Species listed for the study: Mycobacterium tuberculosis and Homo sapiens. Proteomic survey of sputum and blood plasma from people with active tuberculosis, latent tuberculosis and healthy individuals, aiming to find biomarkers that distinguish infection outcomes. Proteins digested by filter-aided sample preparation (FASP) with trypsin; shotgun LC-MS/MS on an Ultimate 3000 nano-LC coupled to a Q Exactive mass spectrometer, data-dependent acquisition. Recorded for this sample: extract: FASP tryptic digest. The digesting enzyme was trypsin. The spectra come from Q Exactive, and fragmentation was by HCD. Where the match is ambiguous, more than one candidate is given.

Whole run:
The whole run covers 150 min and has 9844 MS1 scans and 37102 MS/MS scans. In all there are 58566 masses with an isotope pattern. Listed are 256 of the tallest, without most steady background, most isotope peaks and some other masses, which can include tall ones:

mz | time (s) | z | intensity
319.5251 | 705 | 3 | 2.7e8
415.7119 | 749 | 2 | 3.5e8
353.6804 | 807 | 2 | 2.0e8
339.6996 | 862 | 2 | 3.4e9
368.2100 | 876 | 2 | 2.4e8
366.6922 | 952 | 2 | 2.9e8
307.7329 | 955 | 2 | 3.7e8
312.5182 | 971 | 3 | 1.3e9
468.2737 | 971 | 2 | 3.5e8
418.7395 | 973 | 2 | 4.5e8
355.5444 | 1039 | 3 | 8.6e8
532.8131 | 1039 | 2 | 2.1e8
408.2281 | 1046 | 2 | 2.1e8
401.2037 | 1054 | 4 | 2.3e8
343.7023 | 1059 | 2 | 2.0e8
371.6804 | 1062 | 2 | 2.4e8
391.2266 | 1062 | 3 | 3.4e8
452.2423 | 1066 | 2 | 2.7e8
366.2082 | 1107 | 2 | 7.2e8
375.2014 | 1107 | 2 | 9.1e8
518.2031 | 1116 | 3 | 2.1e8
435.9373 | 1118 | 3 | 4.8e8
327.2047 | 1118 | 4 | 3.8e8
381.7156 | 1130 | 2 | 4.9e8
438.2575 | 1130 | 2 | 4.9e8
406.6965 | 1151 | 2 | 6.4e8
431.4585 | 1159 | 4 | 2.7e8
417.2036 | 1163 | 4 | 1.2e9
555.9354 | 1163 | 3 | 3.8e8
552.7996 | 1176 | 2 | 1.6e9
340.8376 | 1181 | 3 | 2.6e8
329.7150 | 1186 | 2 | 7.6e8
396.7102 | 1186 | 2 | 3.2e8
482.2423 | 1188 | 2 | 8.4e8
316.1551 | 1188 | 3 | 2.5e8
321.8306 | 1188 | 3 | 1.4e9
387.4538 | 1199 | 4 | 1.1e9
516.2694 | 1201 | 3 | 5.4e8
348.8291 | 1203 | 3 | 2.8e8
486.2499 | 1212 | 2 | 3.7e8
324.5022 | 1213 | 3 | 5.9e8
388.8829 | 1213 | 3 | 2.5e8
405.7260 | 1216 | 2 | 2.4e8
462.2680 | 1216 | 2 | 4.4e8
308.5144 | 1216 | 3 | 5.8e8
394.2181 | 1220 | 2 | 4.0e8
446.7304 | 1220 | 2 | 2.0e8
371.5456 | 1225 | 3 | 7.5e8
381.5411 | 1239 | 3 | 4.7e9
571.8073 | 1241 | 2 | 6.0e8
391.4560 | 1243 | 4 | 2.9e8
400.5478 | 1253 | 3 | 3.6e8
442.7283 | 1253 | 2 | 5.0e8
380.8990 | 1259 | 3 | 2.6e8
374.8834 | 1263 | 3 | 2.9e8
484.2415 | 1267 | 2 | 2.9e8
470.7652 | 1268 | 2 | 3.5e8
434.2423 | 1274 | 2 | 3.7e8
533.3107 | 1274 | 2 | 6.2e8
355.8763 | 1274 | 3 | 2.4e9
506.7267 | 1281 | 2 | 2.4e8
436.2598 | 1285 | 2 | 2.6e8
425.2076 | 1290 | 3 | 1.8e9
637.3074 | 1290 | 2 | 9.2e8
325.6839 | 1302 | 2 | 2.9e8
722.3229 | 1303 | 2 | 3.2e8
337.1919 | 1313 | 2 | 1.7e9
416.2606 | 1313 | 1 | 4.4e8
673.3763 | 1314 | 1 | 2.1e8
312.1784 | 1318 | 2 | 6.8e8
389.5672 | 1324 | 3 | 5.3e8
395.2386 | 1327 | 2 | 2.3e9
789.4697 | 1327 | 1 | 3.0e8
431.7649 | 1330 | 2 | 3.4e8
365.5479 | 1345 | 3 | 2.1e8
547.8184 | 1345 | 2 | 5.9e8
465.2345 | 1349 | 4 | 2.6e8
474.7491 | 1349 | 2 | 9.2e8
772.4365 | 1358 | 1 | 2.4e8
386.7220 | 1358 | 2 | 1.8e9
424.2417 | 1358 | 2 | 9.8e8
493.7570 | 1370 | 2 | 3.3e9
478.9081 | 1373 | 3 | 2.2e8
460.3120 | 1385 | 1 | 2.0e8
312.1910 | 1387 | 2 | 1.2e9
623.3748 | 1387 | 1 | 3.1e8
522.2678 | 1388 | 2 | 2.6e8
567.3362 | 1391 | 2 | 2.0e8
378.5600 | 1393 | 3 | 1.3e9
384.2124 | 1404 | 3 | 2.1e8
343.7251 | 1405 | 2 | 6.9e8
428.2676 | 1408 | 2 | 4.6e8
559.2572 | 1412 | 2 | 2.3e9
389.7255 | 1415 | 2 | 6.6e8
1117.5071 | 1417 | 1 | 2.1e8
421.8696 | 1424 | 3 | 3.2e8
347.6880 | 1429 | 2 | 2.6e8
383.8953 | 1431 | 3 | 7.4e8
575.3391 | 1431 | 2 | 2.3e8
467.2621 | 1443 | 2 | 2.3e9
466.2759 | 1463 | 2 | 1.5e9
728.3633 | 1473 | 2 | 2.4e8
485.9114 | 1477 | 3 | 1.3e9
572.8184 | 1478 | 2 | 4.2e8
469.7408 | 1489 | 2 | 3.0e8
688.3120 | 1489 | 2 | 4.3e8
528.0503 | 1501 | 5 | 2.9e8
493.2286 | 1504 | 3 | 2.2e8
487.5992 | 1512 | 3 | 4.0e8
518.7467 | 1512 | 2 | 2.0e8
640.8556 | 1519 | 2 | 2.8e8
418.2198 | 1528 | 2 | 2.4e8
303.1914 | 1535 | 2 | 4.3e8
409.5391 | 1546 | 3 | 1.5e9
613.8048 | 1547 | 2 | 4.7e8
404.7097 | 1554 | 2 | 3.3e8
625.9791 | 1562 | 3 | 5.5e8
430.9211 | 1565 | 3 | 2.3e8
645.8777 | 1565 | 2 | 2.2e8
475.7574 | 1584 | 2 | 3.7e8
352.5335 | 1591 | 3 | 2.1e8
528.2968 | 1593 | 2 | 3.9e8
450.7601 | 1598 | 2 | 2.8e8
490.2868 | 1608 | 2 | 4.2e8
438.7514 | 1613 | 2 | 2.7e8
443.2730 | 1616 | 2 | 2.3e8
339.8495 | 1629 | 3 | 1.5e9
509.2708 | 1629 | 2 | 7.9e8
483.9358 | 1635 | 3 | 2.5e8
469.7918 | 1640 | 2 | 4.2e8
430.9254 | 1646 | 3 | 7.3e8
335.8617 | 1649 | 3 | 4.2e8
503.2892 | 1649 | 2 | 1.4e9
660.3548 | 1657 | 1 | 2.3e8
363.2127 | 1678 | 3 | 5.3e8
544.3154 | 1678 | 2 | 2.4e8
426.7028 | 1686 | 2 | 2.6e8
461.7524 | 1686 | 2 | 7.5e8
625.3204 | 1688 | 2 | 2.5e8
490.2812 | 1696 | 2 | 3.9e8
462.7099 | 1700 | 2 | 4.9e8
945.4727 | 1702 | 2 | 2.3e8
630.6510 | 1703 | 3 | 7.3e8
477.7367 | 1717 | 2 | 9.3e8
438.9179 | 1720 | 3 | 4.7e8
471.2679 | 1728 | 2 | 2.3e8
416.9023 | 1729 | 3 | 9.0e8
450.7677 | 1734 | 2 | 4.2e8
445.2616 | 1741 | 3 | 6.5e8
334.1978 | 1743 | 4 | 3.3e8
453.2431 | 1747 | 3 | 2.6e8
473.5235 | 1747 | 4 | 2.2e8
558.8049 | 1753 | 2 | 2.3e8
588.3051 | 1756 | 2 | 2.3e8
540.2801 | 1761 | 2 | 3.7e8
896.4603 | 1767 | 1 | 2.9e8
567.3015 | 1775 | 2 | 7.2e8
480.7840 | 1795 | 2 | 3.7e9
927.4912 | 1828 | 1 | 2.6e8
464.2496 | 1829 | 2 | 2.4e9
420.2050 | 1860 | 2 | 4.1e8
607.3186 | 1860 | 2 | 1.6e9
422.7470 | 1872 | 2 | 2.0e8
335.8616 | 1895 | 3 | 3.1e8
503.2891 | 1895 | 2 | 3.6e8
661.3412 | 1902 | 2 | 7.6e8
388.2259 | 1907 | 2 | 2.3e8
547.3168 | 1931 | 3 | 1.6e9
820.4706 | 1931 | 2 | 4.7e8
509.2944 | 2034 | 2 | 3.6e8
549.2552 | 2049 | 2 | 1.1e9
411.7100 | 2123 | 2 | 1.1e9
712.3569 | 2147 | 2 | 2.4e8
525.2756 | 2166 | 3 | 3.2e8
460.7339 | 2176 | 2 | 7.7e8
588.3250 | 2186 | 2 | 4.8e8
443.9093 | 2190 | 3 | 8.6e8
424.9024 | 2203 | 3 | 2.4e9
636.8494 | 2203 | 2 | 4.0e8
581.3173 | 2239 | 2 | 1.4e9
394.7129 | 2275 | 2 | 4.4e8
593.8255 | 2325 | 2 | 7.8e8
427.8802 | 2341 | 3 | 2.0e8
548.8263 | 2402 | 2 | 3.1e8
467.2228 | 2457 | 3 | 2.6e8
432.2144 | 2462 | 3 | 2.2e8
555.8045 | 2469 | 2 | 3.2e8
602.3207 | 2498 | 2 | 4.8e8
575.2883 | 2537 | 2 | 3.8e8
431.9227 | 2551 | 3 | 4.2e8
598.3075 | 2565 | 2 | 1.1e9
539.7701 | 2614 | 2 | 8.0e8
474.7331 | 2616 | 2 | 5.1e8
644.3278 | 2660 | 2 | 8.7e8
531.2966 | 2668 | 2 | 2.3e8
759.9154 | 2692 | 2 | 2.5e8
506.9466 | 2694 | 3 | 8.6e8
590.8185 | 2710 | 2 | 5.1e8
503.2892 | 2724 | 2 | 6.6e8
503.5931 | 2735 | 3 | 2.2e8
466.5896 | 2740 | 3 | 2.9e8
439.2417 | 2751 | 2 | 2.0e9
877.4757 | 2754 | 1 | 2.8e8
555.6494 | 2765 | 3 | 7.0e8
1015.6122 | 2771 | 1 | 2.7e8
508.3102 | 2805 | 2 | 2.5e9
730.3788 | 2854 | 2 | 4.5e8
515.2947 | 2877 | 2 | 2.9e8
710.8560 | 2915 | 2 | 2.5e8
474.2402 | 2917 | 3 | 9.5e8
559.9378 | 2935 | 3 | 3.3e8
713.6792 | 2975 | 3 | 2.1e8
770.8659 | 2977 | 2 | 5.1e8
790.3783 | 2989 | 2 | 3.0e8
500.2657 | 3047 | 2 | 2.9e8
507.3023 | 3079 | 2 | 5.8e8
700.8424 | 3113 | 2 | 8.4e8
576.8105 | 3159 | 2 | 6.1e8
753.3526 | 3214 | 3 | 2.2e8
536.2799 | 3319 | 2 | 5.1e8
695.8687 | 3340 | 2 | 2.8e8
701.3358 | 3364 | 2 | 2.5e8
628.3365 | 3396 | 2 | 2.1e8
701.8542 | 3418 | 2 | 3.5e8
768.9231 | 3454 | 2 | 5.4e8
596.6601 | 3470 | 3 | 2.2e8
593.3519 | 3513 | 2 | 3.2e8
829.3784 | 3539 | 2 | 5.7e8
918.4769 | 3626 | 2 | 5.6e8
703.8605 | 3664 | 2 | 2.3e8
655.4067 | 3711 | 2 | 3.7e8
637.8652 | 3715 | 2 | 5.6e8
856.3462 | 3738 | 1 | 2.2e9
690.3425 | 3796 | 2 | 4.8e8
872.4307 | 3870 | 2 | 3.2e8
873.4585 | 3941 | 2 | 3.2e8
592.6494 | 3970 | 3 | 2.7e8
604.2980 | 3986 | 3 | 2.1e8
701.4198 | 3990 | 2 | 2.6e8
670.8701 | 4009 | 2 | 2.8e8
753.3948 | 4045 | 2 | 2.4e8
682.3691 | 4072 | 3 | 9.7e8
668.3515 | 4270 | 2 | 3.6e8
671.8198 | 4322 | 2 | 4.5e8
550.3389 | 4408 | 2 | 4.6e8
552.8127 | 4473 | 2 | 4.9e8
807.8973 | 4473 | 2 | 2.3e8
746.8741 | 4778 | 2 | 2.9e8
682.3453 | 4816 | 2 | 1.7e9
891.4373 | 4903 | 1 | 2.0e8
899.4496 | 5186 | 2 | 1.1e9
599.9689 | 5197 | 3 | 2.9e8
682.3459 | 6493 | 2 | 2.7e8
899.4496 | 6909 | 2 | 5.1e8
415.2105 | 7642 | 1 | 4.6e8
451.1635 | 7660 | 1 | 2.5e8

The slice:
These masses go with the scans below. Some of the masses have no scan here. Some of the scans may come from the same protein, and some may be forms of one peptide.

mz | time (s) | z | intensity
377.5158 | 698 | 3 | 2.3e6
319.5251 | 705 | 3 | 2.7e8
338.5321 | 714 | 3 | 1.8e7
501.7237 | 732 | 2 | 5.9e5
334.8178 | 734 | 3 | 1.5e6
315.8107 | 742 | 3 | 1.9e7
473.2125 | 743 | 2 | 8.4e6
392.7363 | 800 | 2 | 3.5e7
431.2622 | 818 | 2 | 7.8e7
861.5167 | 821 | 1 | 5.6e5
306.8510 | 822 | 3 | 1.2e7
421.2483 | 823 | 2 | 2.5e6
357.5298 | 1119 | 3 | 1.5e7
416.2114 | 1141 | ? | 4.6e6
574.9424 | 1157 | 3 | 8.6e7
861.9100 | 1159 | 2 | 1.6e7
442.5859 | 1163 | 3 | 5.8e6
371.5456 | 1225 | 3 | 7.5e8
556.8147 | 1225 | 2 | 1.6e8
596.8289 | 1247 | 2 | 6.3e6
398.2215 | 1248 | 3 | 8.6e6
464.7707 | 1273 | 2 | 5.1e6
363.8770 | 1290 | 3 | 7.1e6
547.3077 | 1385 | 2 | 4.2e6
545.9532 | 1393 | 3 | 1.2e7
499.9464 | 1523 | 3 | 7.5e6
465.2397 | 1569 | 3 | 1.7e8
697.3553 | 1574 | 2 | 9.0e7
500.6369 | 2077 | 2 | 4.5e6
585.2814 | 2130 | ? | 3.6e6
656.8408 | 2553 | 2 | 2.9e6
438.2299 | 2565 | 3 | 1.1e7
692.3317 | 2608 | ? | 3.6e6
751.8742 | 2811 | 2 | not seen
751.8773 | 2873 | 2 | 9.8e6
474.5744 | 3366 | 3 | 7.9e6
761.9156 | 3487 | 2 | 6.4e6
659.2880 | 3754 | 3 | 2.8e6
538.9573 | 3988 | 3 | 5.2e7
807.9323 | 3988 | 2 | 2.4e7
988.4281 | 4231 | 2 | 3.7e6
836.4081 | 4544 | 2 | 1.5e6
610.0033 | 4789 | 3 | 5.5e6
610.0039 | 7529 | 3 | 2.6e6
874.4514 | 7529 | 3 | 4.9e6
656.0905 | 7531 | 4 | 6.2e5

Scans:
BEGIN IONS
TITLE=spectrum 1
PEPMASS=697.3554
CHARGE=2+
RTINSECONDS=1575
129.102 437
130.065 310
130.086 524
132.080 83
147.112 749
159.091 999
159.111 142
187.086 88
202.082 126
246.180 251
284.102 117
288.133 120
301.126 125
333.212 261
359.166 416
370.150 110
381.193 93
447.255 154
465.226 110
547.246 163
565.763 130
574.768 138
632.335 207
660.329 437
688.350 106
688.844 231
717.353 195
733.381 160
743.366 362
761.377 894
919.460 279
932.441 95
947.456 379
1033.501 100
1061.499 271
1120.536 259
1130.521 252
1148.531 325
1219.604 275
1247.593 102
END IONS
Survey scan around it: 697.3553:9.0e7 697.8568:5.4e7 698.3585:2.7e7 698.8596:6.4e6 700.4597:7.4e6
Match: RSDTSLTWNSVK [0.99]
Assignments: y1 at 147.112, y2 at 246.180, y3 at 333.212, y4 at 447.255, b3 at 359.166, b5 at 547.246, b6 at 660.329, b7 at 761.377, b7²⁺ at 381.193, b8 at 947.456, b9 at 1061.499, b10 at 1148.531, b10²⁺ at 574.768, b11 at 1247.593, y1-H2O at 129.102, y1-NH3 at 130.086, y6-NH3 at 717.353, b7-H2O at 743.366, b8-H2O²⁺ at 465.226, b10-H2O at 1130.521, b10-H2O²⁺ at 565.763, a6 at 632.335, a7 at 733.381, a8 at 919.460, a9 at 1033.501, a10 at 1120.536, a11 at 1219.604, prec-H2O²⁺ at 688.350, prec-NH3²⁺ at 688.844, internal NS at 202.082, internal TW at 288.133, internal WN at 301.126, imm W at 159.091

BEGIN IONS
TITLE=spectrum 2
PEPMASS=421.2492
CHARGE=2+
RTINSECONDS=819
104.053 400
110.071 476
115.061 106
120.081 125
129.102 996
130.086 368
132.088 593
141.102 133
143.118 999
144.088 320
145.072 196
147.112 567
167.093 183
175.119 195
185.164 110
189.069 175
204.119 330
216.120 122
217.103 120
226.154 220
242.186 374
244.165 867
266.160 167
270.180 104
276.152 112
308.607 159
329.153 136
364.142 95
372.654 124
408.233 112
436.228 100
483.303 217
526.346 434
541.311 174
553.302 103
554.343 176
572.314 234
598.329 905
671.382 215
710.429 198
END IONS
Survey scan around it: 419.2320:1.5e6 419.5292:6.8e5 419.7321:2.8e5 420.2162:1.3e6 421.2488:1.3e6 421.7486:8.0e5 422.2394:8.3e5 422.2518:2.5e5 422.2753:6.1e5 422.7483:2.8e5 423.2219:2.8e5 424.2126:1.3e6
Match: (cam)-LVGRDPK [0.85]
Assignments: y1 at 147.112, y2 at 244.165, y5 at 572.314, y6 at 671.382, b2 at 270.180, b4 at 483.303, b5 at 598.329, y1-H2O at 129.102, y1-NH3 at 130.086, y2-H2O at 226.154, a1 at 143.118, a2 at 242.186

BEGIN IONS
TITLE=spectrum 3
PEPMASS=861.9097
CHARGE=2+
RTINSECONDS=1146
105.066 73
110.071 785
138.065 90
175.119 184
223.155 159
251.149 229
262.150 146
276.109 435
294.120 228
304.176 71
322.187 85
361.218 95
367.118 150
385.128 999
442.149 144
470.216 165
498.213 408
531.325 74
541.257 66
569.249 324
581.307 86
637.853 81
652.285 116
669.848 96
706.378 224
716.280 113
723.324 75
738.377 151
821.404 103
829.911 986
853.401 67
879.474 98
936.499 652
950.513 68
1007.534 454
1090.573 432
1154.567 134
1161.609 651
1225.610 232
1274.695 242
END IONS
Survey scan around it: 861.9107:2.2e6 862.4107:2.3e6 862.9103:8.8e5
Match: SC(cam)HLAM(ox)APNH(cam)AVVSR [0.70]
Assignments: y1 at 175.119, y2 at 262.150, y3 at 361.218, y5 at 531.325, y8 at 936.499, y9 at 1007.534, y10 at 1154.567, y11 at 1225.610, y12²⁺ at 669.848, y13²⁺ at 738.377, b3 at 385.128, b4 at 498.213, b5 at 569.249, b6 at 716.280, y10-CH4SO at 1090.573, y11-CH4SO at 1161.609, y12-CH4SO at 1274.695, y12-CH4SO²⁺ at 637.853, y13-CH4SO²⁺ at 706.378, b3-H2O at 367.118, b6-CH4SO at 652.285, b7-CH4SO at 723.324, a4 at 470.216, a5 at 541.257, prec-CH4SO²⁺ at 829.911, prec-NH3²⁺ at 853.401, internal HL-CO at 223.155, internal HL at 251.149, internal HLA at 322.187, imm H at 110.071

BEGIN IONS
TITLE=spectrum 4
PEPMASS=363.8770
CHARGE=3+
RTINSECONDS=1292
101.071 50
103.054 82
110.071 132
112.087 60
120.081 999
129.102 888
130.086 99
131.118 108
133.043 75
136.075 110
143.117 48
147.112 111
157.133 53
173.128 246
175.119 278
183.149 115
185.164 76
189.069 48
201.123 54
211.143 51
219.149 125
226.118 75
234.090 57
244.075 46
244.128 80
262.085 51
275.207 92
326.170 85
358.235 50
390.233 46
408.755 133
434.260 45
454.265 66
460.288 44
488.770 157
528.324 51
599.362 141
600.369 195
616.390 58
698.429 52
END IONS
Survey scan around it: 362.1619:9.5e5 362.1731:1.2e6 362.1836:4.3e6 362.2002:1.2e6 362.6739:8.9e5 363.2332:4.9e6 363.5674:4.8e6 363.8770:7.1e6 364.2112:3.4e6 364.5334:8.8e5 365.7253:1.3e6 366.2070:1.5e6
Match: AMATVTALRR [0.90]
Assignments: y1 at 175.119, y5 at 616.390, y6²⁺ at 358.235, y7²⁺ at 408.755, y5-NH3 at 599.362, y6-NH3 at 698.429, imm R-NH3 at 112.087

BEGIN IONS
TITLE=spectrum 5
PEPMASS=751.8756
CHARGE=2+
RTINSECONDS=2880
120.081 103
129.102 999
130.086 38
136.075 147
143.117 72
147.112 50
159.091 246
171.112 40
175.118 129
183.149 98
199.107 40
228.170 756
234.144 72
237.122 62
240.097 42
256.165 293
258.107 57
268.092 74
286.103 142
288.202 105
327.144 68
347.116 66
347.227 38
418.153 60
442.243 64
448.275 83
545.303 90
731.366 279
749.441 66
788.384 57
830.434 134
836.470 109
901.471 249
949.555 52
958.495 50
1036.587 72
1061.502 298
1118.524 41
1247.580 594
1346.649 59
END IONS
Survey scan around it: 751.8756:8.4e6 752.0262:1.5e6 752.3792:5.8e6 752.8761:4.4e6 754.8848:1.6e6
Match: no confident match

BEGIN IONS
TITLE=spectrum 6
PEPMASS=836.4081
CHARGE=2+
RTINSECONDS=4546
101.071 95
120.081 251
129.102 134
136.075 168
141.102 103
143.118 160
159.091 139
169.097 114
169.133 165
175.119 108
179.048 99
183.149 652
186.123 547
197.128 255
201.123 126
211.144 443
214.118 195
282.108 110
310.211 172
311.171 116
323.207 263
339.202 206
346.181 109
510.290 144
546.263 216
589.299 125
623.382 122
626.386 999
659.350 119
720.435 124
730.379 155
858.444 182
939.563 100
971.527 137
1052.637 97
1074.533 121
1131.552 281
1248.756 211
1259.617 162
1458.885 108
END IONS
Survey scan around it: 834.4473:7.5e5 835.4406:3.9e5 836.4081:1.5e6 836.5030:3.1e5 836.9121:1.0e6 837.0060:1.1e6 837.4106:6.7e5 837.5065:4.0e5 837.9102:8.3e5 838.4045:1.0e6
Match: DSPIQC(cam)IQAIAE(cam)NR [0.55]
Assignments: y1 at 175.119, y4 at 546.263, y5 at 659.350, y6 at 730.379, y7 at 858.444, y8 at 971.527, y9 at 1131.552, y10 at 1259.617, b3-H2O at 282.108, imm Q at 101.071

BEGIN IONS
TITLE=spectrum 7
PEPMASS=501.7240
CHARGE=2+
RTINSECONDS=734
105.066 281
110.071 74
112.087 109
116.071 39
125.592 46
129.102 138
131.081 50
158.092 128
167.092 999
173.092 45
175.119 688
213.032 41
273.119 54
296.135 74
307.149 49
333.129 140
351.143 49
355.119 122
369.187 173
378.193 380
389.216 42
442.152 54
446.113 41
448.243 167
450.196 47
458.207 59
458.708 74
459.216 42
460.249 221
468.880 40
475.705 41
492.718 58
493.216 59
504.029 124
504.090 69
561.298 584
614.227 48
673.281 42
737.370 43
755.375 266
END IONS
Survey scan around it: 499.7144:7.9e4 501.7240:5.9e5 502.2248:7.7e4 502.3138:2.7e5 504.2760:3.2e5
Match: SC(cam)H(cam)TAVDR [0.90]
Assignments: y1 at 175.119, y3 at 389.216, y4 at 460.249, y5 at 561.298, y6 at 755.375, y6²⁺ at 378.193, y7²⁺ at 458.207, b3 at 442.152, b5 at 614.227, y1-NH3 at 158.092, y2-NH3 at 273.119, y6-H2O at 737.370, y6-H2O²⁺ at 369.187, prec-H2O²⁺ at 492.718, prec-NH3²⁺ at 493.216, internal TA at 173.092, internal H(cam)T at 296.135, internal C(cam)H(cam) at 355.119, imm H at 110.071, imm R-NH3 at 112.087

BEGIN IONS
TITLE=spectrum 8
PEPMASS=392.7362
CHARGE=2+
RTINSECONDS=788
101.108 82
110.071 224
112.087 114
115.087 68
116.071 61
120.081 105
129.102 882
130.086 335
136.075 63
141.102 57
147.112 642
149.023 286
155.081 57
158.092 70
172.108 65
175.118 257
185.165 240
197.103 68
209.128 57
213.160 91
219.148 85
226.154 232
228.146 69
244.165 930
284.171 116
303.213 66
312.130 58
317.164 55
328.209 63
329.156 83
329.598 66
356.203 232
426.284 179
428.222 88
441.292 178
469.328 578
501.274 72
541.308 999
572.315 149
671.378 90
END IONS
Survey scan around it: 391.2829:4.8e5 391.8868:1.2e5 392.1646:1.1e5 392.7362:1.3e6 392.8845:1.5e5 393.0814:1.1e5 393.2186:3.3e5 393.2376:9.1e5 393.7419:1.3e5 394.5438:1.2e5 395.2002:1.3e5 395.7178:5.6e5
Compared with scan 2, the neutral mass is about 57.03 Da lighter. Shared peaks include that scan's y1, y2, y5 and y6. Shifted by that mass: that scan's b2 to 213.160, b4 to 426.284, b5 to 541.308.
Match: LVGRDPK [0.98]
Assignments: y1 at 147.112, y2 at 244.165, y5 at 572.315, y6 at 671.378, b2 at 213.160, b4 at 426.284, b5 at 541.308, y1-H2O at 129.102, y1-NH3 at 130.086, y2-H2O at 226.154, a2 at 185.165, internal GRD at 329.156, internal VGRD at 428.222, imm K at 101.108, imm R-NH3 at 112.087

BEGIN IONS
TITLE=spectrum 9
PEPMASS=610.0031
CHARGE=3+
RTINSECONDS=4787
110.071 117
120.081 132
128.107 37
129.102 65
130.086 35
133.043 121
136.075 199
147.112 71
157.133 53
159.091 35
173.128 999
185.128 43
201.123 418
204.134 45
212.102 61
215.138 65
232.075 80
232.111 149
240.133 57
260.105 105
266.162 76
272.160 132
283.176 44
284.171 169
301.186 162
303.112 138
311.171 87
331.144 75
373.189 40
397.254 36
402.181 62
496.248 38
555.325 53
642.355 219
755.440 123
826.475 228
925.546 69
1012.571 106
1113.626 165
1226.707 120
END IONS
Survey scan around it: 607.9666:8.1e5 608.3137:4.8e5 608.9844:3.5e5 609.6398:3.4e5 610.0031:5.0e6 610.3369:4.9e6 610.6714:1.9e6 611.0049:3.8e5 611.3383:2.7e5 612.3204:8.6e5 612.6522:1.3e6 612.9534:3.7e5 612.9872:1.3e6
Match: SLAAC(cam)VLTSVAISSALHK [0.99]
Assignments: y1 at 147.112, y2 at 284.171, y3 at 397.254, y5 at 555.325, y6 at 642.355, y7 at 755.440, y8 at 826.475, y9 at 925.546, y10 at 1012.571, y11 at 1113.626, y12 at 1226.707, b2 at 201.123, b3 at 272.160, y1-H2O at 129.102, y1-NH3 at 130.086, y2-H2O at 266.162, a2 at 173.128, internal LA-CO at 157.133, internal LA at 185.128, internal LT at 215.138, internal AC(cam) at 232.075, internal C(cam)V-CO at 232.111, internal C(cam)V at 260.105, internal AAC(cam) at 303.112, internal AC(cam)V at 331.144, internal C(cam)VL at 373.189, internal AAC(cam)V at 402.181, imm H at 110.071, imm C(cam) at 133.043

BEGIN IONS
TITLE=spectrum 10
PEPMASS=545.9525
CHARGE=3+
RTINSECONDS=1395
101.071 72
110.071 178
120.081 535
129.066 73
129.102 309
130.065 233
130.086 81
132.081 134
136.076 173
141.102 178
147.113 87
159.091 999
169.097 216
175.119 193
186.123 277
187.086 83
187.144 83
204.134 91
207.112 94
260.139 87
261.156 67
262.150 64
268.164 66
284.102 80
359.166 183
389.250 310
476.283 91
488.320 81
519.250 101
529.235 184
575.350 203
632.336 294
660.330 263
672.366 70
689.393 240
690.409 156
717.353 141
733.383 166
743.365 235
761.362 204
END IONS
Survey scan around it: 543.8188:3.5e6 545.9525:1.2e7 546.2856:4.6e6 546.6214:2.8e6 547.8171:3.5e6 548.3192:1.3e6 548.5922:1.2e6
Compared with scan 1, the neutral mass is about 242.14 Da heavier. Shared peaks include scan 1's b3, b6 and y1. Shifted by that mass: that scan's y2 to 488.320 (y4 here), y3 to 575.350 (y5 here), y4 to 689.393 (y6 here).
Match: RSDTSLTWNSVK(cam)GK [0.75]
Assignments: y1 at 147.113, y2 at 204.134, y3 at 389.250, y4 at 488.320, y5 at 575.350, y6 at 689.393, b3 at 359.166, b6 at 660.330, y1-H2O at 129.102, y1-NH3 at 130.086, y2-H2O at 186.123, y6-NH3 at 672.366, b5-H2O at 529.235, b7-H2O at 743.365, a6 at 632.336, imm W at 159.091

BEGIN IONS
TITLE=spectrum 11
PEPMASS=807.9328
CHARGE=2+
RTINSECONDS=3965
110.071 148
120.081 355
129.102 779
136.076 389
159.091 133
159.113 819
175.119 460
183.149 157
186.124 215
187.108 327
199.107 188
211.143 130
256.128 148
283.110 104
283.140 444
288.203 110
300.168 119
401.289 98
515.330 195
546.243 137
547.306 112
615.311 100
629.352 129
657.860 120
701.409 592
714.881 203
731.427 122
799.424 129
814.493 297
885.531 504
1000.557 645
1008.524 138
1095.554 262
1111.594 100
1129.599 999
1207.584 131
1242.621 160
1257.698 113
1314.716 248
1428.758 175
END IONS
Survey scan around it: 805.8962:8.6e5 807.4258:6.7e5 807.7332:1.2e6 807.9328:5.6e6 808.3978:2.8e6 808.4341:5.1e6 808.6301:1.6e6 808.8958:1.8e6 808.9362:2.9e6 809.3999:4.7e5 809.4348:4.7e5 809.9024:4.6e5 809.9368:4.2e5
Match: SVNGKEDAIWNLLR [0.99]
Assignments: y1 at 175.119, y2 at 288.203, y3 at 401.289, y4 at 515.330, y5 at 701.409, y6 at 814.493, y7 at 885.531, y8 at 1000.557, y9 at 1129.599, y10 at 1257.698, y10²⁺ at 629.352, y11 at 1314.716, y11²⁺ at 657.860, y12 at 1428.758, y12²⁺ at 714.881, b2 at 187.108, b6 at 615.311, y9-H2O at 1111.594, b3-H2O at 283.140, a2 at 159.113, prec-NH3²⁺ at 799.424, internal GK at 186.124, internal NGK at 300.168, imm W at 159.091

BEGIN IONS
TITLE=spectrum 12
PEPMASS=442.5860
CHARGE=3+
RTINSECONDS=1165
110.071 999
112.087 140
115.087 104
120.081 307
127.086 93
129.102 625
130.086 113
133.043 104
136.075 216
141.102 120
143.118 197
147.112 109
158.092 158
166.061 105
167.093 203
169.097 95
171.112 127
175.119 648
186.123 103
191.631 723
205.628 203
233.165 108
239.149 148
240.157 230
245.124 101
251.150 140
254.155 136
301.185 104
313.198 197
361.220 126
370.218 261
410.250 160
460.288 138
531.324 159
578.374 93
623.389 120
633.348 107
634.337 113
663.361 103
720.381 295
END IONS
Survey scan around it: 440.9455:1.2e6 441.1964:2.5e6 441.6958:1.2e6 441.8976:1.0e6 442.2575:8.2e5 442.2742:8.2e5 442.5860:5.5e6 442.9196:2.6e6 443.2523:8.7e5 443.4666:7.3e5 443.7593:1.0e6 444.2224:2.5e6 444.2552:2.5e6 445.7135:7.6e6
Match: VRGPPVSC(cam)IK(cam)R [0.75]
Assignments: y1 at 175.119, y4 at 633.348, y5 at 720.381, b3 at 313.198, b4 at 410.250, b4²⁺ at 205.628, b5²⁺ at 254.155, y1-NH3 at 158.092, b2-NH3 at 239.149, b2-NH3²⁺ at 120.081, imm R-NH3 at 112.087, imm C(cam) at 133.043

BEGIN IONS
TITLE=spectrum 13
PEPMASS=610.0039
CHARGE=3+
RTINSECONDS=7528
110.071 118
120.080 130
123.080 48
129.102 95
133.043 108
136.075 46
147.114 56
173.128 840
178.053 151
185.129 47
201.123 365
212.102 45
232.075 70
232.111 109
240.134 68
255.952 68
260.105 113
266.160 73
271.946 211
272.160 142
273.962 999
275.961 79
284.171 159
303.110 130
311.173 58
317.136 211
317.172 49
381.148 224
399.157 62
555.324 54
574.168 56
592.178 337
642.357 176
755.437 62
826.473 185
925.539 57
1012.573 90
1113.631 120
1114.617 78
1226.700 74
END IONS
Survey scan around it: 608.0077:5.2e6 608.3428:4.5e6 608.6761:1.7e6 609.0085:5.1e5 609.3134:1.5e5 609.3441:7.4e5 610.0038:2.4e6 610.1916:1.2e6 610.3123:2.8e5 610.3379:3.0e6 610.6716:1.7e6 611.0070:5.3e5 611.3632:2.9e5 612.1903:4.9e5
Same precursor as scan 9, but 46 min later. Shared peaks include that scan's y5, y6, y7, y8, y9, y10, y11 and y12.
Match: SLAAC(cam)VLTSVAISSALHK [0.99]
Assignments: y1 at 147.114, y2 at 284.171, y5 at 555.324, y6 at 642.357, y7 at 755.437, y8 at 826.473, y9 at 925.539, y10 at 1012.573, y11 at 1113.631, y12 at 1226.700, b2 at 201.123, b3 at 272.160, y1-H2O at 129.102, y2-H2O at 266.160, a2 at 173.128, internal LA at 185.129, internal AC(cam) at 232.075, internal C(cam)V-CO at 232.111, internal C(cam)V at 260.105, internal AAC(cam) at 303.110, imm H at 110.071, imm C(cam) at 133.043

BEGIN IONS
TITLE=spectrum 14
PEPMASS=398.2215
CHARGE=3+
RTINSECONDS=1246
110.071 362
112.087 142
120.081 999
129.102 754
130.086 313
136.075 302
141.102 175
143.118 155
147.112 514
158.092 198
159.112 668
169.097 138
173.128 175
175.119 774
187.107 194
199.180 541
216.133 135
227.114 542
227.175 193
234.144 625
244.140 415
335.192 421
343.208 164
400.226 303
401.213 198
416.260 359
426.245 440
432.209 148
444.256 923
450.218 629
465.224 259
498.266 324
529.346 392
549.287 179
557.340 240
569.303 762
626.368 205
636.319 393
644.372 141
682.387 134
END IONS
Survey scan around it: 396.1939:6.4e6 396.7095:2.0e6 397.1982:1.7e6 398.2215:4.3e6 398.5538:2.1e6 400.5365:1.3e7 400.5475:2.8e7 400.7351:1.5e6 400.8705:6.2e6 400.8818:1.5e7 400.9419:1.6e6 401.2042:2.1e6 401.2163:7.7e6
Match: SRVTISVDTSK [0.99]
Assignments: y1 at 147.112, y2 at 234.144, y3 at 335.192, y4 at 450.218, y5 at 549.287, y6 at 636.319, b2 at 244.140, b3 at 343.208, b4 at 444.256, b5 at 557.340, b6 at 644.372, y1-H2O at 129.102, y1-NH3 at 130.086, y2-H2O at 216.133, y4-H2O at 432.209, b2-NH3 at 227.114, b4-H2O at 426.245, a4 at 416.260, a5 at 529.346, internal SV-CO at 159.112, internal SV-H2O at 169.097, internal SV at 187.107, imm R-NH3 at 112.087
Probably co-isolated: IIAPPER, 2+, precursor 398.24. Ions: y1 at 175.119, b2 at 227.175, y3 at 401.213, y4 at 498.266, y5 at 569.303, y6 at 682.387

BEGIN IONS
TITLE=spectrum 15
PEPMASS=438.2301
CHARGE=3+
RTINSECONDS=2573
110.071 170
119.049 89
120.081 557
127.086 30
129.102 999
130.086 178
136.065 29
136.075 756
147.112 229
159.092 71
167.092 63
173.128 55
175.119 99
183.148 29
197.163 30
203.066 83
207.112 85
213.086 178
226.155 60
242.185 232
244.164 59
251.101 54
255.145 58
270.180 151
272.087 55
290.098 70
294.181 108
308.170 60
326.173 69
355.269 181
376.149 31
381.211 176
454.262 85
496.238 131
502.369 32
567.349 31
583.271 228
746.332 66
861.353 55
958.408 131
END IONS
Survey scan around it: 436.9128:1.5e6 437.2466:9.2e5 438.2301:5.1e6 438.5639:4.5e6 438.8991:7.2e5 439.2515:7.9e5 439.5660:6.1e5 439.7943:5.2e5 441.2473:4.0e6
Match: IKIPDYSDSFK [0.99]
Assignments: y1 at 147.112, y2 at 294.181, y3 at 381.211, y4 at 496.238, y5 at 583.271, y6 at 746.332, y7 at 861.353, y8 at 958.408, b2 at 242.185, b3 at 355.269, b5 at 567.349, y1-H2O at 129.102, y1-NH3 at 130.086, internal SD at 203.066, internal PD at 213.086, internal YS at 251.101, internal SDS-H2O at 272.087, internal SDS at 290.098, internal PDY at 376.149, internal KIPD at 454.262, imm F at 120.081, imm Y at 136.075

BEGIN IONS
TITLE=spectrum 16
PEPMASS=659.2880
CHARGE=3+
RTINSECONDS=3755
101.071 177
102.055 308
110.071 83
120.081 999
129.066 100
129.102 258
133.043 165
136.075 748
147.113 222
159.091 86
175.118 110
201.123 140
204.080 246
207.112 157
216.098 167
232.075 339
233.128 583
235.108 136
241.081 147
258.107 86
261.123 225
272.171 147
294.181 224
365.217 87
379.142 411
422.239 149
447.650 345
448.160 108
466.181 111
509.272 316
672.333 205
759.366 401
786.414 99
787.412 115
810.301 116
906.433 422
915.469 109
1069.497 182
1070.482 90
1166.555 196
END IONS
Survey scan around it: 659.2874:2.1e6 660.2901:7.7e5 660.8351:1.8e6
Match: C(cam)AFSSQEPYFSYSGAFK [0.99]
Assignments: y1 at 147.113, y2 at 294.181, y3 at 365.217, y4 at 422.239, y5 at 509.272, y6 at 672.333, y7 at 759.366, y8 at 906.433, y9 at 1069.497, y10 at 1166.555, b2 at 232.075, b3 at 379.142, b7 at 810.301, y1-H2O at 129.102, b4-H2O at 448.160, a1 at 133.043, a2 at 204.080, internal GA at 129.066, internal FS-CO at 207.112, internal SQ at 216.098, internal PY-CO at 233.128, internal FS at 235.108, internal QE at 258.107, internal PY at 261.123, imm Q at 101.071, imm E at 102.055, imm F at 120.081, imm Y at 136.075

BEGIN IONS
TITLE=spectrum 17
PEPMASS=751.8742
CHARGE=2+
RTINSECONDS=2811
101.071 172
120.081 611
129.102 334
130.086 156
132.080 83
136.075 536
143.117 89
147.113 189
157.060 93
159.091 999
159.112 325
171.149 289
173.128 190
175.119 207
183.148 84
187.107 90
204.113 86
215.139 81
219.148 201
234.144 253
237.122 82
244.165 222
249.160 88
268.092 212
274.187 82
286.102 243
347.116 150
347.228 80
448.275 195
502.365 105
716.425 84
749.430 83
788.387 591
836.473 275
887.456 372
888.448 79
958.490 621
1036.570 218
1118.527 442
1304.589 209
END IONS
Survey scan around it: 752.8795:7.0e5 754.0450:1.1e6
Match: VVWC(cam)AVGE(cam)QELR [0.35]; else VVWC(cam)AVGEQE(cam)LR [0.35]
The peaks do not settle the modification site.
Assignments (best match): y1 at 175.119, y6 at 788.387, y7 at 887.456, y8 at 958.490, y9 at 1118.527, y10 at 1304.589, a2 at 171.149, imm Q at 101.071, imm W at 159.091

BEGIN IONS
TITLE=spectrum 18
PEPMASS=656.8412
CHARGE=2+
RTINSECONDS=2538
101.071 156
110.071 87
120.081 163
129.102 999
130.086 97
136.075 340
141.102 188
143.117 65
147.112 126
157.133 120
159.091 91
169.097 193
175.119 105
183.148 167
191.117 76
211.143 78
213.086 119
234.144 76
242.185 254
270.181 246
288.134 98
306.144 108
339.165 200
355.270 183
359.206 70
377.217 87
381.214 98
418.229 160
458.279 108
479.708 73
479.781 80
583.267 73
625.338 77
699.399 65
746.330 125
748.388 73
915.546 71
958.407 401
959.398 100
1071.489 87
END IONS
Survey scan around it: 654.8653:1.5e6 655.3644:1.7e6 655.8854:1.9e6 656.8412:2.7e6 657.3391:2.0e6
Same neutral mass as scan 15, at another charge. The peaks in common include scan 15's b2, b3, y1, y3, y5, y6 and y8.
Match: IKIPDYSDSFK [0.99]
Assignments: y1 at 147.112, y3 at 381.214, y5 at 583.267, y6 at 746.330, y8 at 958.407, y8²⁺ at 479.708, y9 at 1071.489, b2 at 242.185, b3 at 355.270, y1-H2O at 129.102, y1-NH3 at 130.086, imm F at 120.081, imm Y at 136.075

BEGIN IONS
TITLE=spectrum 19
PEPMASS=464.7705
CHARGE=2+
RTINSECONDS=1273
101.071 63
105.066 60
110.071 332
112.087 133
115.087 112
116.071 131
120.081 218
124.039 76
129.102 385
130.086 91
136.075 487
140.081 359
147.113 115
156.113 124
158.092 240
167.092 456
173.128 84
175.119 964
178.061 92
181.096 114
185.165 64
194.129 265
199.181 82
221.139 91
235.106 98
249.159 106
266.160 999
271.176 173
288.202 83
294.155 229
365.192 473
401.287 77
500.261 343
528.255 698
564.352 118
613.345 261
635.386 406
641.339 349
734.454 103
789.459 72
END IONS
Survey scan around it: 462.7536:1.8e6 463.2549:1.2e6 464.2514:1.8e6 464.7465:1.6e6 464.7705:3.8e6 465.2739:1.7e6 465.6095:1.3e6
Match: H(cam)VAYIIR [0.45]; else (cam)-HVAYIIR [0.45]
The peaks do not settle the modification site.
Assignments (best match): y1 at 175.119, y2 at 288.202, y3 at 401.287, y4 at 564.352, y5 at 635.386, y6 at 734.454, b2 at 294.155, b3 at 365.192, b4 at 528.255, b5 at 641.339, y1-NH3 at 158.092, y2-NH3 at 271.176, a1 at 167.092, a2 at 266.160, a4 at 500.261, a5 at 613.345, internal AY at 235.106, imm H at 110.071, imm R-NH3 at 112.087, imm Y at 136.075

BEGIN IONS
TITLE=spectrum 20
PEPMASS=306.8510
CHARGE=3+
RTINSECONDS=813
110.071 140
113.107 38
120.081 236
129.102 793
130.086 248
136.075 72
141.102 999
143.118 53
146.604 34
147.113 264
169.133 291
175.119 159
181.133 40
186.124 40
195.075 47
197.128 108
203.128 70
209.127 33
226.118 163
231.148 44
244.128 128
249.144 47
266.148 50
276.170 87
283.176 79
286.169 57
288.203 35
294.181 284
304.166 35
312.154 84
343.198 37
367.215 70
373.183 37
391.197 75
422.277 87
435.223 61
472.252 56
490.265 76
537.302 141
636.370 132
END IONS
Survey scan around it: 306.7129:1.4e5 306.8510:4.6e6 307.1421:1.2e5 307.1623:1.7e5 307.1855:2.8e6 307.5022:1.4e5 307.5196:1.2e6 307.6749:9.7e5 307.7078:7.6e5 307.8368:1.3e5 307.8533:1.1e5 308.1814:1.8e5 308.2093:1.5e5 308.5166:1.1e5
Match: K(cam)PVDKFK [0.50]; else (cam)-KPVDKFK [0.40]
The peaks do not settle the modification site.
Assignments (best match): y1 at 147.113, y2 at 294.181, y3 at 422.277, y4 at 537.302, y5 at 636.370, y6²⁺ at 367.215, b2 at 283.176, y1-H2O at 129.102, y1-NH3 at 130.086, y2-H2O at 276.170, y3-NH3²⁺ at 203.128, b2-NH3 at 266.148, internal PVD at 312.154, internal VDK at 343.198, internal DKF at 391.197, internal VDKF at 490.265, imm F at 120.081

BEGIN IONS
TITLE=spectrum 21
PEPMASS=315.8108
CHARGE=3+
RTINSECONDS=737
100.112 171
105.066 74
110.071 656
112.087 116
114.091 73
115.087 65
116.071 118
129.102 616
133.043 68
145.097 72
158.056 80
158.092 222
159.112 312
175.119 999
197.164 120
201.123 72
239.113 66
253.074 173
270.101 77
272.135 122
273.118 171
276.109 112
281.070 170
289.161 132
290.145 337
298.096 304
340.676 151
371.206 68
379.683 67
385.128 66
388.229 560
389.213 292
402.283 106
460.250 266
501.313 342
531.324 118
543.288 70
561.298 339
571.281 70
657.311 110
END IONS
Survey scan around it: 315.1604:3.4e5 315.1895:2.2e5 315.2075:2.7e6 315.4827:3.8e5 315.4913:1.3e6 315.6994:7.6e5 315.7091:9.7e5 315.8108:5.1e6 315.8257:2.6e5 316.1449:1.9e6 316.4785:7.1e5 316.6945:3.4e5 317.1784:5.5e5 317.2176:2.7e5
Against scan 7, the neutral mass is about 57.02 Da lighter. Recurring here: that scan's y1, y3, y4 and y5. Shifted by that mass: that scan's b3 to 385.128.
Match: SC(cam)HTAVDR [0.99]
Assignments: y1 at 175.119, y2 at 290.145, y3 at 389.213, y4 at 460.250, y5 at 561.298, b3 at 385.128, y1-NH3 at 158.092, y2-H2O at 272.135, y2-NH3 at 273.118, y3-H2O at 371.206, y5-H2O at 543.288, y6-H2O²⁺ at 340.676, b5-H2O²⁺ at 270.101, internal HT at 239.113, internal C(cam)H at 298.096, imm H at 110.071, imm R-NH3 at 112.087, imm C(cam) at 133.043

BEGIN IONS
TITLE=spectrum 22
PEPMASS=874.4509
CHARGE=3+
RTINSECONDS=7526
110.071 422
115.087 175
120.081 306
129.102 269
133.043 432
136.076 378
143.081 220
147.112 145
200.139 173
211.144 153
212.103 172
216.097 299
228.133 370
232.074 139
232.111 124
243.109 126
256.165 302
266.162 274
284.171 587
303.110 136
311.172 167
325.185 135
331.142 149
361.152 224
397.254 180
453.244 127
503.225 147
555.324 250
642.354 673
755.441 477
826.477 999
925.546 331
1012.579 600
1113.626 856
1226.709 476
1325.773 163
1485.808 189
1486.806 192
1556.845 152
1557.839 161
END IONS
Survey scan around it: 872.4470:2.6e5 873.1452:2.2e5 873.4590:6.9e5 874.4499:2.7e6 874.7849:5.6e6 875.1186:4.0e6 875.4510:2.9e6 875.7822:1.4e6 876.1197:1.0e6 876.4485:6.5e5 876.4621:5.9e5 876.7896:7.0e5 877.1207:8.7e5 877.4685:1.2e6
Compared with scan 13, this peptide measures about 793.34 Da heavier. The two peak together, so the shorter may have broken off the longer in the ion source. Shared peaks include that scan's y5, y6, y7, y8, y9, y10, y11 and y12.
Match: AAINTYC(cam)SLAAC(cam)VLTSVAISSALHK [0.99]
Assignments: y1 at 147.112, y2 at 284.171, y3 at 397.254, y5 at 555.324, y6 at 642.354, y7 at 755.441, y8 at 826.477, y9 at 925.546, y10 at 1012.579, y11 at 1113.626, y12 at 1226.709, y13 at 1325.773, y14 at 1485.808, y15 at 1556.845, b2 at 143.081, b3 at 256.165, y1-H2O at 129.102, y2-H2O at 266.162, b5-H2O at 453.244, a2 at 115.087, internal IN-CO at 200.139, internal NT at 216.097, internal IN at 228.133, internal AC(cam) at 232.074, internal AAC(cam) at 303.110, internal AC(cam)V at 331.142, internal C(cam)SL at 361.152, imm H at 110.071, imm C(cam) at 133.043, imm Y at 136.076, y14 isotope at 1486.806, y15 isotope at 1557.839

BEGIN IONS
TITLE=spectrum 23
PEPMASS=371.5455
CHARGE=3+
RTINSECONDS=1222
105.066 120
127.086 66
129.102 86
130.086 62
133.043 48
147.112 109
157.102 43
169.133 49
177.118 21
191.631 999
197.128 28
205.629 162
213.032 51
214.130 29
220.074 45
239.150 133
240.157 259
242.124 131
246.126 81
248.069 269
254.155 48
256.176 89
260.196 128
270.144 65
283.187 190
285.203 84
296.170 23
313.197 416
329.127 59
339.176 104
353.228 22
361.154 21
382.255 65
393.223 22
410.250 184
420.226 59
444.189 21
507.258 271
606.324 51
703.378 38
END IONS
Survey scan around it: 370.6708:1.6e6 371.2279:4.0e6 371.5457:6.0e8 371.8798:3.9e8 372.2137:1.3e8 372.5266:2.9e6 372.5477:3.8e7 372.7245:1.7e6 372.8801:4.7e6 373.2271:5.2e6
Match: VRGPPVSC(cam)IK [0.99]
Assignments: y1 at 147.112, y2 at 260.196, y3 at 420.226, y4 at 507.258, y5 at 606.324, y6 at 703.378, b2 at 256.176, b3 at 313.197, b3²⁺ at 157.102, b4 at 410.250, b4²⁺ at 205.629, b5²⁺ at 254.155, y1-H2O at 129.102, y1-NH3 at 130.086, b2-NH3 at 239.150, b3-NH3 at 296.170, b4-NH3 at 393.223, a3 at 285.203, a4 at 382.255, internal PV-CO at 169.133, internal PV at 197.128, internal RG at 214.130, internal SC(cam)-CO at 220.074, internal SC(cam) at 248.069, internal SC(cam)I at 361.154, internal PVSC(cam) at 444.189, imm C(cam) at 133.043

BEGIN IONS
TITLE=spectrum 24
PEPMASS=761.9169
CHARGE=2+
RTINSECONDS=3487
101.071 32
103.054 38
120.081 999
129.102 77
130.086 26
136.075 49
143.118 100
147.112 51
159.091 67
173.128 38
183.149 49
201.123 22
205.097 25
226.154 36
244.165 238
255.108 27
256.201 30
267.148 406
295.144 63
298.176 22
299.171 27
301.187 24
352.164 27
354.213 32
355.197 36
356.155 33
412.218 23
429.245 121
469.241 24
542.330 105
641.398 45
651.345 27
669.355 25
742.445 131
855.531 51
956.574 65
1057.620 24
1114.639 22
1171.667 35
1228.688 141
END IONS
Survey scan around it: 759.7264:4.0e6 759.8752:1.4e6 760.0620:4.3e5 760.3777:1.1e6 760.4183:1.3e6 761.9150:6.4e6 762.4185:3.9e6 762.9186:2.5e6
Match: KGVSIAVSTGASLFW [0.45]
Assignments: y1 at 205.097, y2 at 352.164, b8 at 742.445, b13 at 1171.667, b4-H2O at 354.213, b4-NH3 at 355.197, imm F at 120.081, imm W at 159.091

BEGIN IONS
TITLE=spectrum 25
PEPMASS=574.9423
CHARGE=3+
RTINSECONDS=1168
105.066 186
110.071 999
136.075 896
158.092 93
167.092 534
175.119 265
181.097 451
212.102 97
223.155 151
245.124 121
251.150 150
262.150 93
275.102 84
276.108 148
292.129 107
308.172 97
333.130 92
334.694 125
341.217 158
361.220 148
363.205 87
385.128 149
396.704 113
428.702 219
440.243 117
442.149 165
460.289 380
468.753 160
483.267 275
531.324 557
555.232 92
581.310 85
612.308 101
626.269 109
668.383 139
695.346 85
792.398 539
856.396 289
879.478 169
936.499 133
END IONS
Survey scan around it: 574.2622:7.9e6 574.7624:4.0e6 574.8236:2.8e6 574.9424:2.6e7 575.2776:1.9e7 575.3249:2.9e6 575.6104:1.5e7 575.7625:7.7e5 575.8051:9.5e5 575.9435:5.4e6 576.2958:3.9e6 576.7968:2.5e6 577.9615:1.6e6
Match: (cam)-SC(cam)HLAM(ox)APNHAVVSR [0.35]; else SC(cam)H(cam)LAM(ox)APNHAVVSR [0.35]
The peaks do not settle the modification site.
Assignments (best match): y1 at 175.119, y2 at 262.150, y3 at 361.220, y4 at 460.289, y5 at 531.324, y6 at 668.383, y6²⁺ at 334.694, y8 at 879.478, y8²⁺ at 440.243, b3 at 442.149, b4 at 555.232, b5 at 626.269, y1-NH3 at 158.092, y2-NH3 at 245.124, internal HAV at 308.172, imm H at 110.071

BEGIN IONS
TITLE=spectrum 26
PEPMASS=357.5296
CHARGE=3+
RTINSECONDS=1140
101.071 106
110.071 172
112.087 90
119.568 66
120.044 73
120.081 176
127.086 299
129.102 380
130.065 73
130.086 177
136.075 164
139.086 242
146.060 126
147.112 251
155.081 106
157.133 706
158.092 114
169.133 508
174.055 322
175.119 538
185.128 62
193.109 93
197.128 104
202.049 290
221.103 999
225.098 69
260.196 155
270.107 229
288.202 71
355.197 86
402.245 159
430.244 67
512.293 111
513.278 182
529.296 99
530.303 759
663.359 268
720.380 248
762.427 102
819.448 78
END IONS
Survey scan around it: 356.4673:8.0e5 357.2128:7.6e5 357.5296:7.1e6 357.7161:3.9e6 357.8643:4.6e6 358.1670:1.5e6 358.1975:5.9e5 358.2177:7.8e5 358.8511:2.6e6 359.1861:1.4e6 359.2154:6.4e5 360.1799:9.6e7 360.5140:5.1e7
Match: (cam)-GPPVSC(cam)IKR [0.65]
Assignments: y1 at 175.119, y5 at 663.359, y6 at 762.427, y7²⁺ at 430.244, y1-NH3 at 158.092, imm R-NH3 at 112.087

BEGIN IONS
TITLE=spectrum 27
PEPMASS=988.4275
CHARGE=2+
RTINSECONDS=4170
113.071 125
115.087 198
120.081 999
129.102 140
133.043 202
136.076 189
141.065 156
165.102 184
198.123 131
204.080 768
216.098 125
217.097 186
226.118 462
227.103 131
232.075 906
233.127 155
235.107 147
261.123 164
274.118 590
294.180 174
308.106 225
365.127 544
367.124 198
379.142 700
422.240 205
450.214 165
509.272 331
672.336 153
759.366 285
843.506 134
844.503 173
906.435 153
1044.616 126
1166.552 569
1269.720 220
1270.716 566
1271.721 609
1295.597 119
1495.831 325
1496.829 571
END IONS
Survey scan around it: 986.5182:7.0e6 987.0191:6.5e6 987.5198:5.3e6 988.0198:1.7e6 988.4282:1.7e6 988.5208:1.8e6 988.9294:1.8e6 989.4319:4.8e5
The same neutral mass as scan 16, in a different charge state, but 7 min later. Shared peaks include that scan's b3, y2, y4, y5, y6, y7, y8 and y10.
Match: C(cam)AFSSQEPYFSYSGAFK [0.99]
Assignments: y2 at 294.180, y4 at 422.240, y5 at 509.272, y6 at 672.336, y7 at 759.366, y8 at 906.435, y10 at 1166.552, y11 at 1295.597, b2 at 232.075, b3 at 379.142, y1-H2O at 129.102, a1 at 133.043, a2 at 204.080, internal SQ at 216.098, internal FS-H2O at 217.097, internal EP at 227.103, internal PY-CO at 233.127, internal FS at 235.107, internal PY at 261.123, imm F at 120.081, imm Y at 136.076

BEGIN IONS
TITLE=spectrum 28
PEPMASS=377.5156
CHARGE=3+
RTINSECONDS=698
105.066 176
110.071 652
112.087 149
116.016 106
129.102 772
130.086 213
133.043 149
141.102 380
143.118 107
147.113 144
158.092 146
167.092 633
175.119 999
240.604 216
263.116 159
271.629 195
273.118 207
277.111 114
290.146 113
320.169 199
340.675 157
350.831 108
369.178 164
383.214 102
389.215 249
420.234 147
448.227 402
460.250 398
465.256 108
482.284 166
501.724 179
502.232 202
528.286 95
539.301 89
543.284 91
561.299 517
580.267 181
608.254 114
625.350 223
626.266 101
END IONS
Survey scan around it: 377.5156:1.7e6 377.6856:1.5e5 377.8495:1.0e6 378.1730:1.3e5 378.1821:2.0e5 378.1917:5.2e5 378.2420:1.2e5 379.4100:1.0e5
Against scan 7, the neutral mass is about 128.09 Da heavier. Recurring here: scan 7's y1, y3, y4 and y5.
Match: KSC(cam)H(cam)TAVDR [0.75]
Assignments: y1 at 175.119, y2 at 290.146, y3 at 389.215, y4 at 460.250, y5 at 561.299, y8²⁺ at 501.724, y1-NH3 at 158.092, y2-NH3 at 273.118, y5-H2O at 543.284, b4-NH3²⁺ at 277.111, imm H at 110.071, imm R-NH3 at 112.087, imm C(cam) at 133.043

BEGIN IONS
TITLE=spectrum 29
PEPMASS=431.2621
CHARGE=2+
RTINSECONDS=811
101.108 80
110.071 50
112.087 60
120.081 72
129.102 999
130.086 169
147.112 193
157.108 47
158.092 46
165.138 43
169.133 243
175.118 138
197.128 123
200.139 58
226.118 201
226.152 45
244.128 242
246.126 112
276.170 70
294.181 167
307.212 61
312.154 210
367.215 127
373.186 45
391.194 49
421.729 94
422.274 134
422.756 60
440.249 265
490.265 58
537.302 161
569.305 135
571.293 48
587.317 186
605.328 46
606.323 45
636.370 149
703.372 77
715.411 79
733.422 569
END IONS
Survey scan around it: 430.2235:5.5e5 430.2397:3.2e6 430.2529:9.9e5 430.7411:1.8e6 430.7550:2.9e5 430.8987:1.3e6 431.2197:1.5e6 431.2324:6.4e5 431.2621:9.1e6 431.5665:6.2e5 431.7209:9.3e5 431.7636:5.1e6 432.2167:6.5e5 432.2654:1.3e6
Match: KPVDKFK [0.99]
Assignments: y1 at 147.112, y2 at 294.181, y3 at 422.274, y4 at 537.302, y5 at 636.370, y6 at 733.422, y6²⁺ at 367.215, b2 at 226.152, b4 at 440.249, b6 at 715.411, y1-H2O at 129.102, y1-NH3 at 130.086, y2-H2O at 276.170, b3-H2O at 307.212, a1 at 101.108, internal PV-CO at 169.133, internal PV at 197.128, internal DK at 244.128, internal PVD at 312.154, internal DKF at 391.194, internal VDKF at 490.265, internal PVDKF at 587.317, imm F at 120.081

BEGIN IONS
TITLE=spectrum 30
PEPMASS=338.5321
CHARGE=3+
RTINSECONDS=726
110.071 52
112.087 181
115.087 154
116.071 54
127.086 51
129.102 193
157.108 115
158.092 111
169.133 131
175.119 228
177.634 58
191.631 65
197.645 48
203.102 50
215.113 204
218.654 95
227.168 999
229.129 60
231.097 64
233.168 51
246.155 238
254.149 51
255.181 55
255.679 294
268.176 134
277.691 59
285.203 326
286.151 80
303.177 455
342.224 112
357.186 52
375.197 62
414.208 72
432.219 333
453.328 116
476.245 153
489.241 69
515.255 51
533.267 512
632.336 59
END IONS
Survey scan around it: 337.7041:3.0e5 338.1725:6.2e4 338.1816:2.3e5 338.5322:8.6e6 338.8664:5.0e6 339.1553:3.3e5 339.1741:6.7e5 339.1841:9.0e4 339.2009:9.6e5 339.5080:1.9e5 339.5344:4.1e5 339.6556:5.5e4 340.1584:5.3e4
Match: RKPVTE(cam)AR [0.70]
Assignments: y1 at 175.119, y2 at 246.155, y3 at 432.219, y4 at 533.267, y5 at 632.336, b2 at 285.203, b3²⁺ at 191.631, y1-H2O at 157.108, y1-NH3 at 158.092, y2-NH3 at 229.129, y3-H2O at 414.208, y4-H2O at 515.255, b2-NH3 at 268.176, imm R-NH3 at 112.087

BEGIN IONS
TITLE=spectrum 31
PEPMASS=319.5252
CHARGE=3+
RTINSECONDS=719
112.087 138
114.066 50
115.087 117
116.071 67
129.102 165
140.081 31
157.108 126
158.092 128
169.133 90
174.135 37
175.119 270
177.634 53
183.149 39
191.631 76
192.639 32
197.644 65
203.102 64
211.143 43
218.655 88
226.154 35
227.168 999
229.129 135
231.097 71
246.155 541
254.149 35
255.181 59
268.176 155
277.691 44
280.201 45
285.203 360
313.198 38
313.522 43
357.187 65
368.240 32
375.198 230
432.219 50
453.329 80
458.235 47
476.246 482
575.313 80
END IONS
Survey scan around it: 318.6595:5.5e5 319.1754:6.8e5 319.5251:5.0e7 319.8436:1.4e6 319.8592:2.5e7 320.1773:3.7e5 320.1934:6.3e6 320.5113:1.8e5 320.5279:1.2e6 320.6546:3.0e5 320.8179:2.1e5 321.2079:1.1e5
Match: RKPVTEAR [0.99]
Assignments: y1 at 175.119, y2 at 246.155, y3 at 375.198, y4 at 476.246, y5 at 575.313, b2 at 285.203, b3²⁺ at 191.631, y1-H2O at 157.108, y1-NH3 at 158.092, y2-NH3 at 229.129, y3-H2O at 357.187, y4-H2O at 458.235, b2-NH3 at 268.176, prec-H2O³⁺ at 313.522, internal TE-CO at 203.102, internal KP at 226.154, internal TE at 231.097, imm R-NH3 at 112.087

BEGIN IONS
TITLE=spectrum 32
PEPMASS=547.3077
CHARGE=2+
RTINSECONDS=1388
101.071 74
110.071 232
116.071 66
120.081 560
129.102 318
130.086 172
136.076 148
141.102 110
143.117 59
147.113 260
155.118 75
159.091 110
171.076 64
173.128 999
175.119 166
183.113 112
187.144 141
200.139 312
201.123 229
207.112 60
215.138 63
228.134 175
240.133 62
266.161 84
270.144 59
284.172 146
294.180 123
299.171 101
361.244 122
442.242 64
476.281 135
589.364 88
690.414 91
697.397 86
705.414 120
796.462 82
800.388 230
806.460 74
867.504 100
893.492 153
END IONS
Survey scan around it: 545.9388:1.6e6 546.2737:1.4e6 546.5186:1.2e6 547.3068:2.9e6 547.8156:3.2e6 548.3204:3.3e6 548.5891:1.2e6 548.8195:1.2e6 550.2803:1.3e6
Match: SLSTGSTVTIK [0.99]
Assignments: y1 at 147.113, y3 at 361.244, y7 at 705.414, y8 at 806.460, y9 at 893.492, b2 at 201.123, y1-H2O at 129.102, y1-NH3 at 130.086, b2-H2O at 183.113, b3-H2O at 270.144, a2 at 173.128

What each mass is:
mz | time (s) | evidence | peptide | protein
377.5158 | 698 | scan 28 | KSC(cam)H(cam)TAVDR (uncertain) | LTF, if the peptide is right
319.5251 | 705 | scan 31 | RKPVTEAR | LTF
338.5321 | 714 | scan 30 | RKPVTE(cam)AR (uncertain) | LTF, if the peptide is right
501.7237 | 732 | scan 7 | SC(cam)H(cam)TAVDR | LTF
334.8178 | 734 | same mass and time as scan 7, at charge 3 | SC(cam)H(cam)TAVDR | LTF
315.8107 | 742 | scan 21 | SC(cam)HTAVDR | LTF
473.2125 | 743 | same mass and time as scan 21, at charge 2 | SC(cam)HTAVDR | LTF
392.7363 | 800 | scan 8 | LVGRDPK | LCN1 (or a close relative)
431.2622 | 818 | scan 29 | KPVDKFK | LTF
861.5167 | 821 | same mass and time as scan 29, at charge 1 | KPVDKFK | LTF
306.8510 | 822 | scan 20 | K(cam)PVDKFK (site uncertain) | LTF
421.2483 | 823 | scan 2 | (cam)-LVGRDPK | LCN1 (or a close relative)
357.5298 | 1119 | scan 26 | (cam)-GPPVSC(cam)IKR (uncertain) | LTF, if the peptide is right
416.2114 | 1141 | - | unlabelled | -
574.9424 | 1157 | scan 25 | (cam)-SC(cam)HLAM(ox)APNHAVVSR (only a guess) | LTF, if the peptide is right
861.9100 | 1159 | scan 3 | SC(cam)HLAM(ox)APNH(cam)AVVSR (uncertain) | LTF, if the peptide is right
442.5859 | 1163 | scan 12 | VRGPPVSC(cam)IK(cam)R (uncertain) | LTF, if the peptide is right
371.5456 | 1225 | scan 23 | VRGPPVSC(cam)IK | LTF
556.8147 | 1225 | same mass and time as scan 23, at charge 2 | VRGPPVSC(cam)IK | LTF
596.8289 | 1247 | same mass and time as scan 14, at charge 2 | SRVTISVDTSK | IGHV4-34 (or a close relative)
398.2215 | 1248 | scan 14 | SRVTISVDTSK | IGHV4-34 (or a close relative)
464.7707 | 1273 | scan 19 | H(cam)VAYIIR (site uncertain) | LCN1 (or a close relative)
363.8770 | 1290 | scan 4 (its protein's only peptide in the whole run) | AMATVTALRR | ALDOC (or a close relative) (rests on one peptide)
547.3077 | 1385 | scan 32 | SLSTGSTVTIK | CLC
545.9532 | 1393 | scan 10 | RSDTSLTWNSVK(cam)GK (uncertain) | LTF, if the peptide is right
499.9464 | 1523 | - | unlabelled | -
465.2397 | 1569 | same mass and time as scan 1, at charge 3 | RSDTSLTWNSVK | LTF
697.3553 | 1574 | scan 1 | RSDTSLTWNSVK | LTF
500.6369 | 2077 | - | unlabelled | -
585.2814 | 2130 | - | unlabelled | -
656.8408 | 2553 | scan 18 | IKIPDYSDSFK | BPI
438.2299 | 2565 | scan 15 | IKIPDYSDSFK | BPI
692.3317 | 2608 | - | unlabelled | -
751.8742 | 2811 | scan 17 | VVWC(cam)AVGE(cam)QELR (only a guess) | LTF, if the peptide is right
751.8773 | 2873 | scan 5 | unlabelled | -
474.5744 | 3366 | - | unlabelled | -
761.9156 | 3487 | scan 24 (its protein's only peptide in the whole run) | KGVSIAVSTGASLFW (only a guess) | STIL, if the peptide is right (rests on one peptide)
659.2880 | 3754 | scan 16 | C(cam)AFSSQEPYFSYSGAFK | LTF
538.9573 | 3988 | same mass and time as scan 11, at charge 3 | SVNGKEDAIWNLLR | LTF
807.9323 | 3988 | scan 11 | SVNGKEDAIWNLLR | LTF
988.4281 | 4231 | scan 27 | C(cam)AFSSQEPYFSYSGAFK | LTF
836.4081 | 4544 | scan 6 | DSPIQC(cam)IQAIAE(cam)NR (uncertain) | LTF, if the peptide is right
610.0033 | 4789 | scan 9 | SLAAC(cam)VLTSVAISSALHK | RHCG
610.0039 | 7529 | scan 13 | SLAAC(cam)VLTSVAISSALHK | RHCG
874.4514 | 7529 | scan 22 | AAINTYC(cam)SLAAC(cam)VLTSVAISSALHK | RHCG
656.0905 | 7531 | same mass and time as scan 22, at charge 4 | AAINTYC(cam)SLAAC(cam)VLTSVAISSALHK | RHCG

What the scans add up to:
- Scans 1, 7, 11, 16, 20, 21, 23, 27, 29 and 31: 7 peptides of Lactotransferrin (LTF, P02788). These scans cover residues 48-57, 200-216, 256-262, 278-291, 462-473, 477-484 and 599-606 of its 710 residues. Scans 3, 6, 10, 12, 17, 25, 26, 28 and 30 may belong here too.
- Scans 2, 8 and 19: 2 peptides of Lipocalin-1 (LCN1, P31025). These scans cover residues 102-108 and 133-139 of its 176 residues. Each could also come from a close relative.
- Scans 9, 13 and 22: 2 peptides of Ammonium transporter Rh type C (RHCG, Q9UBD6). These scans cover residues 249-273 of its 479 residues.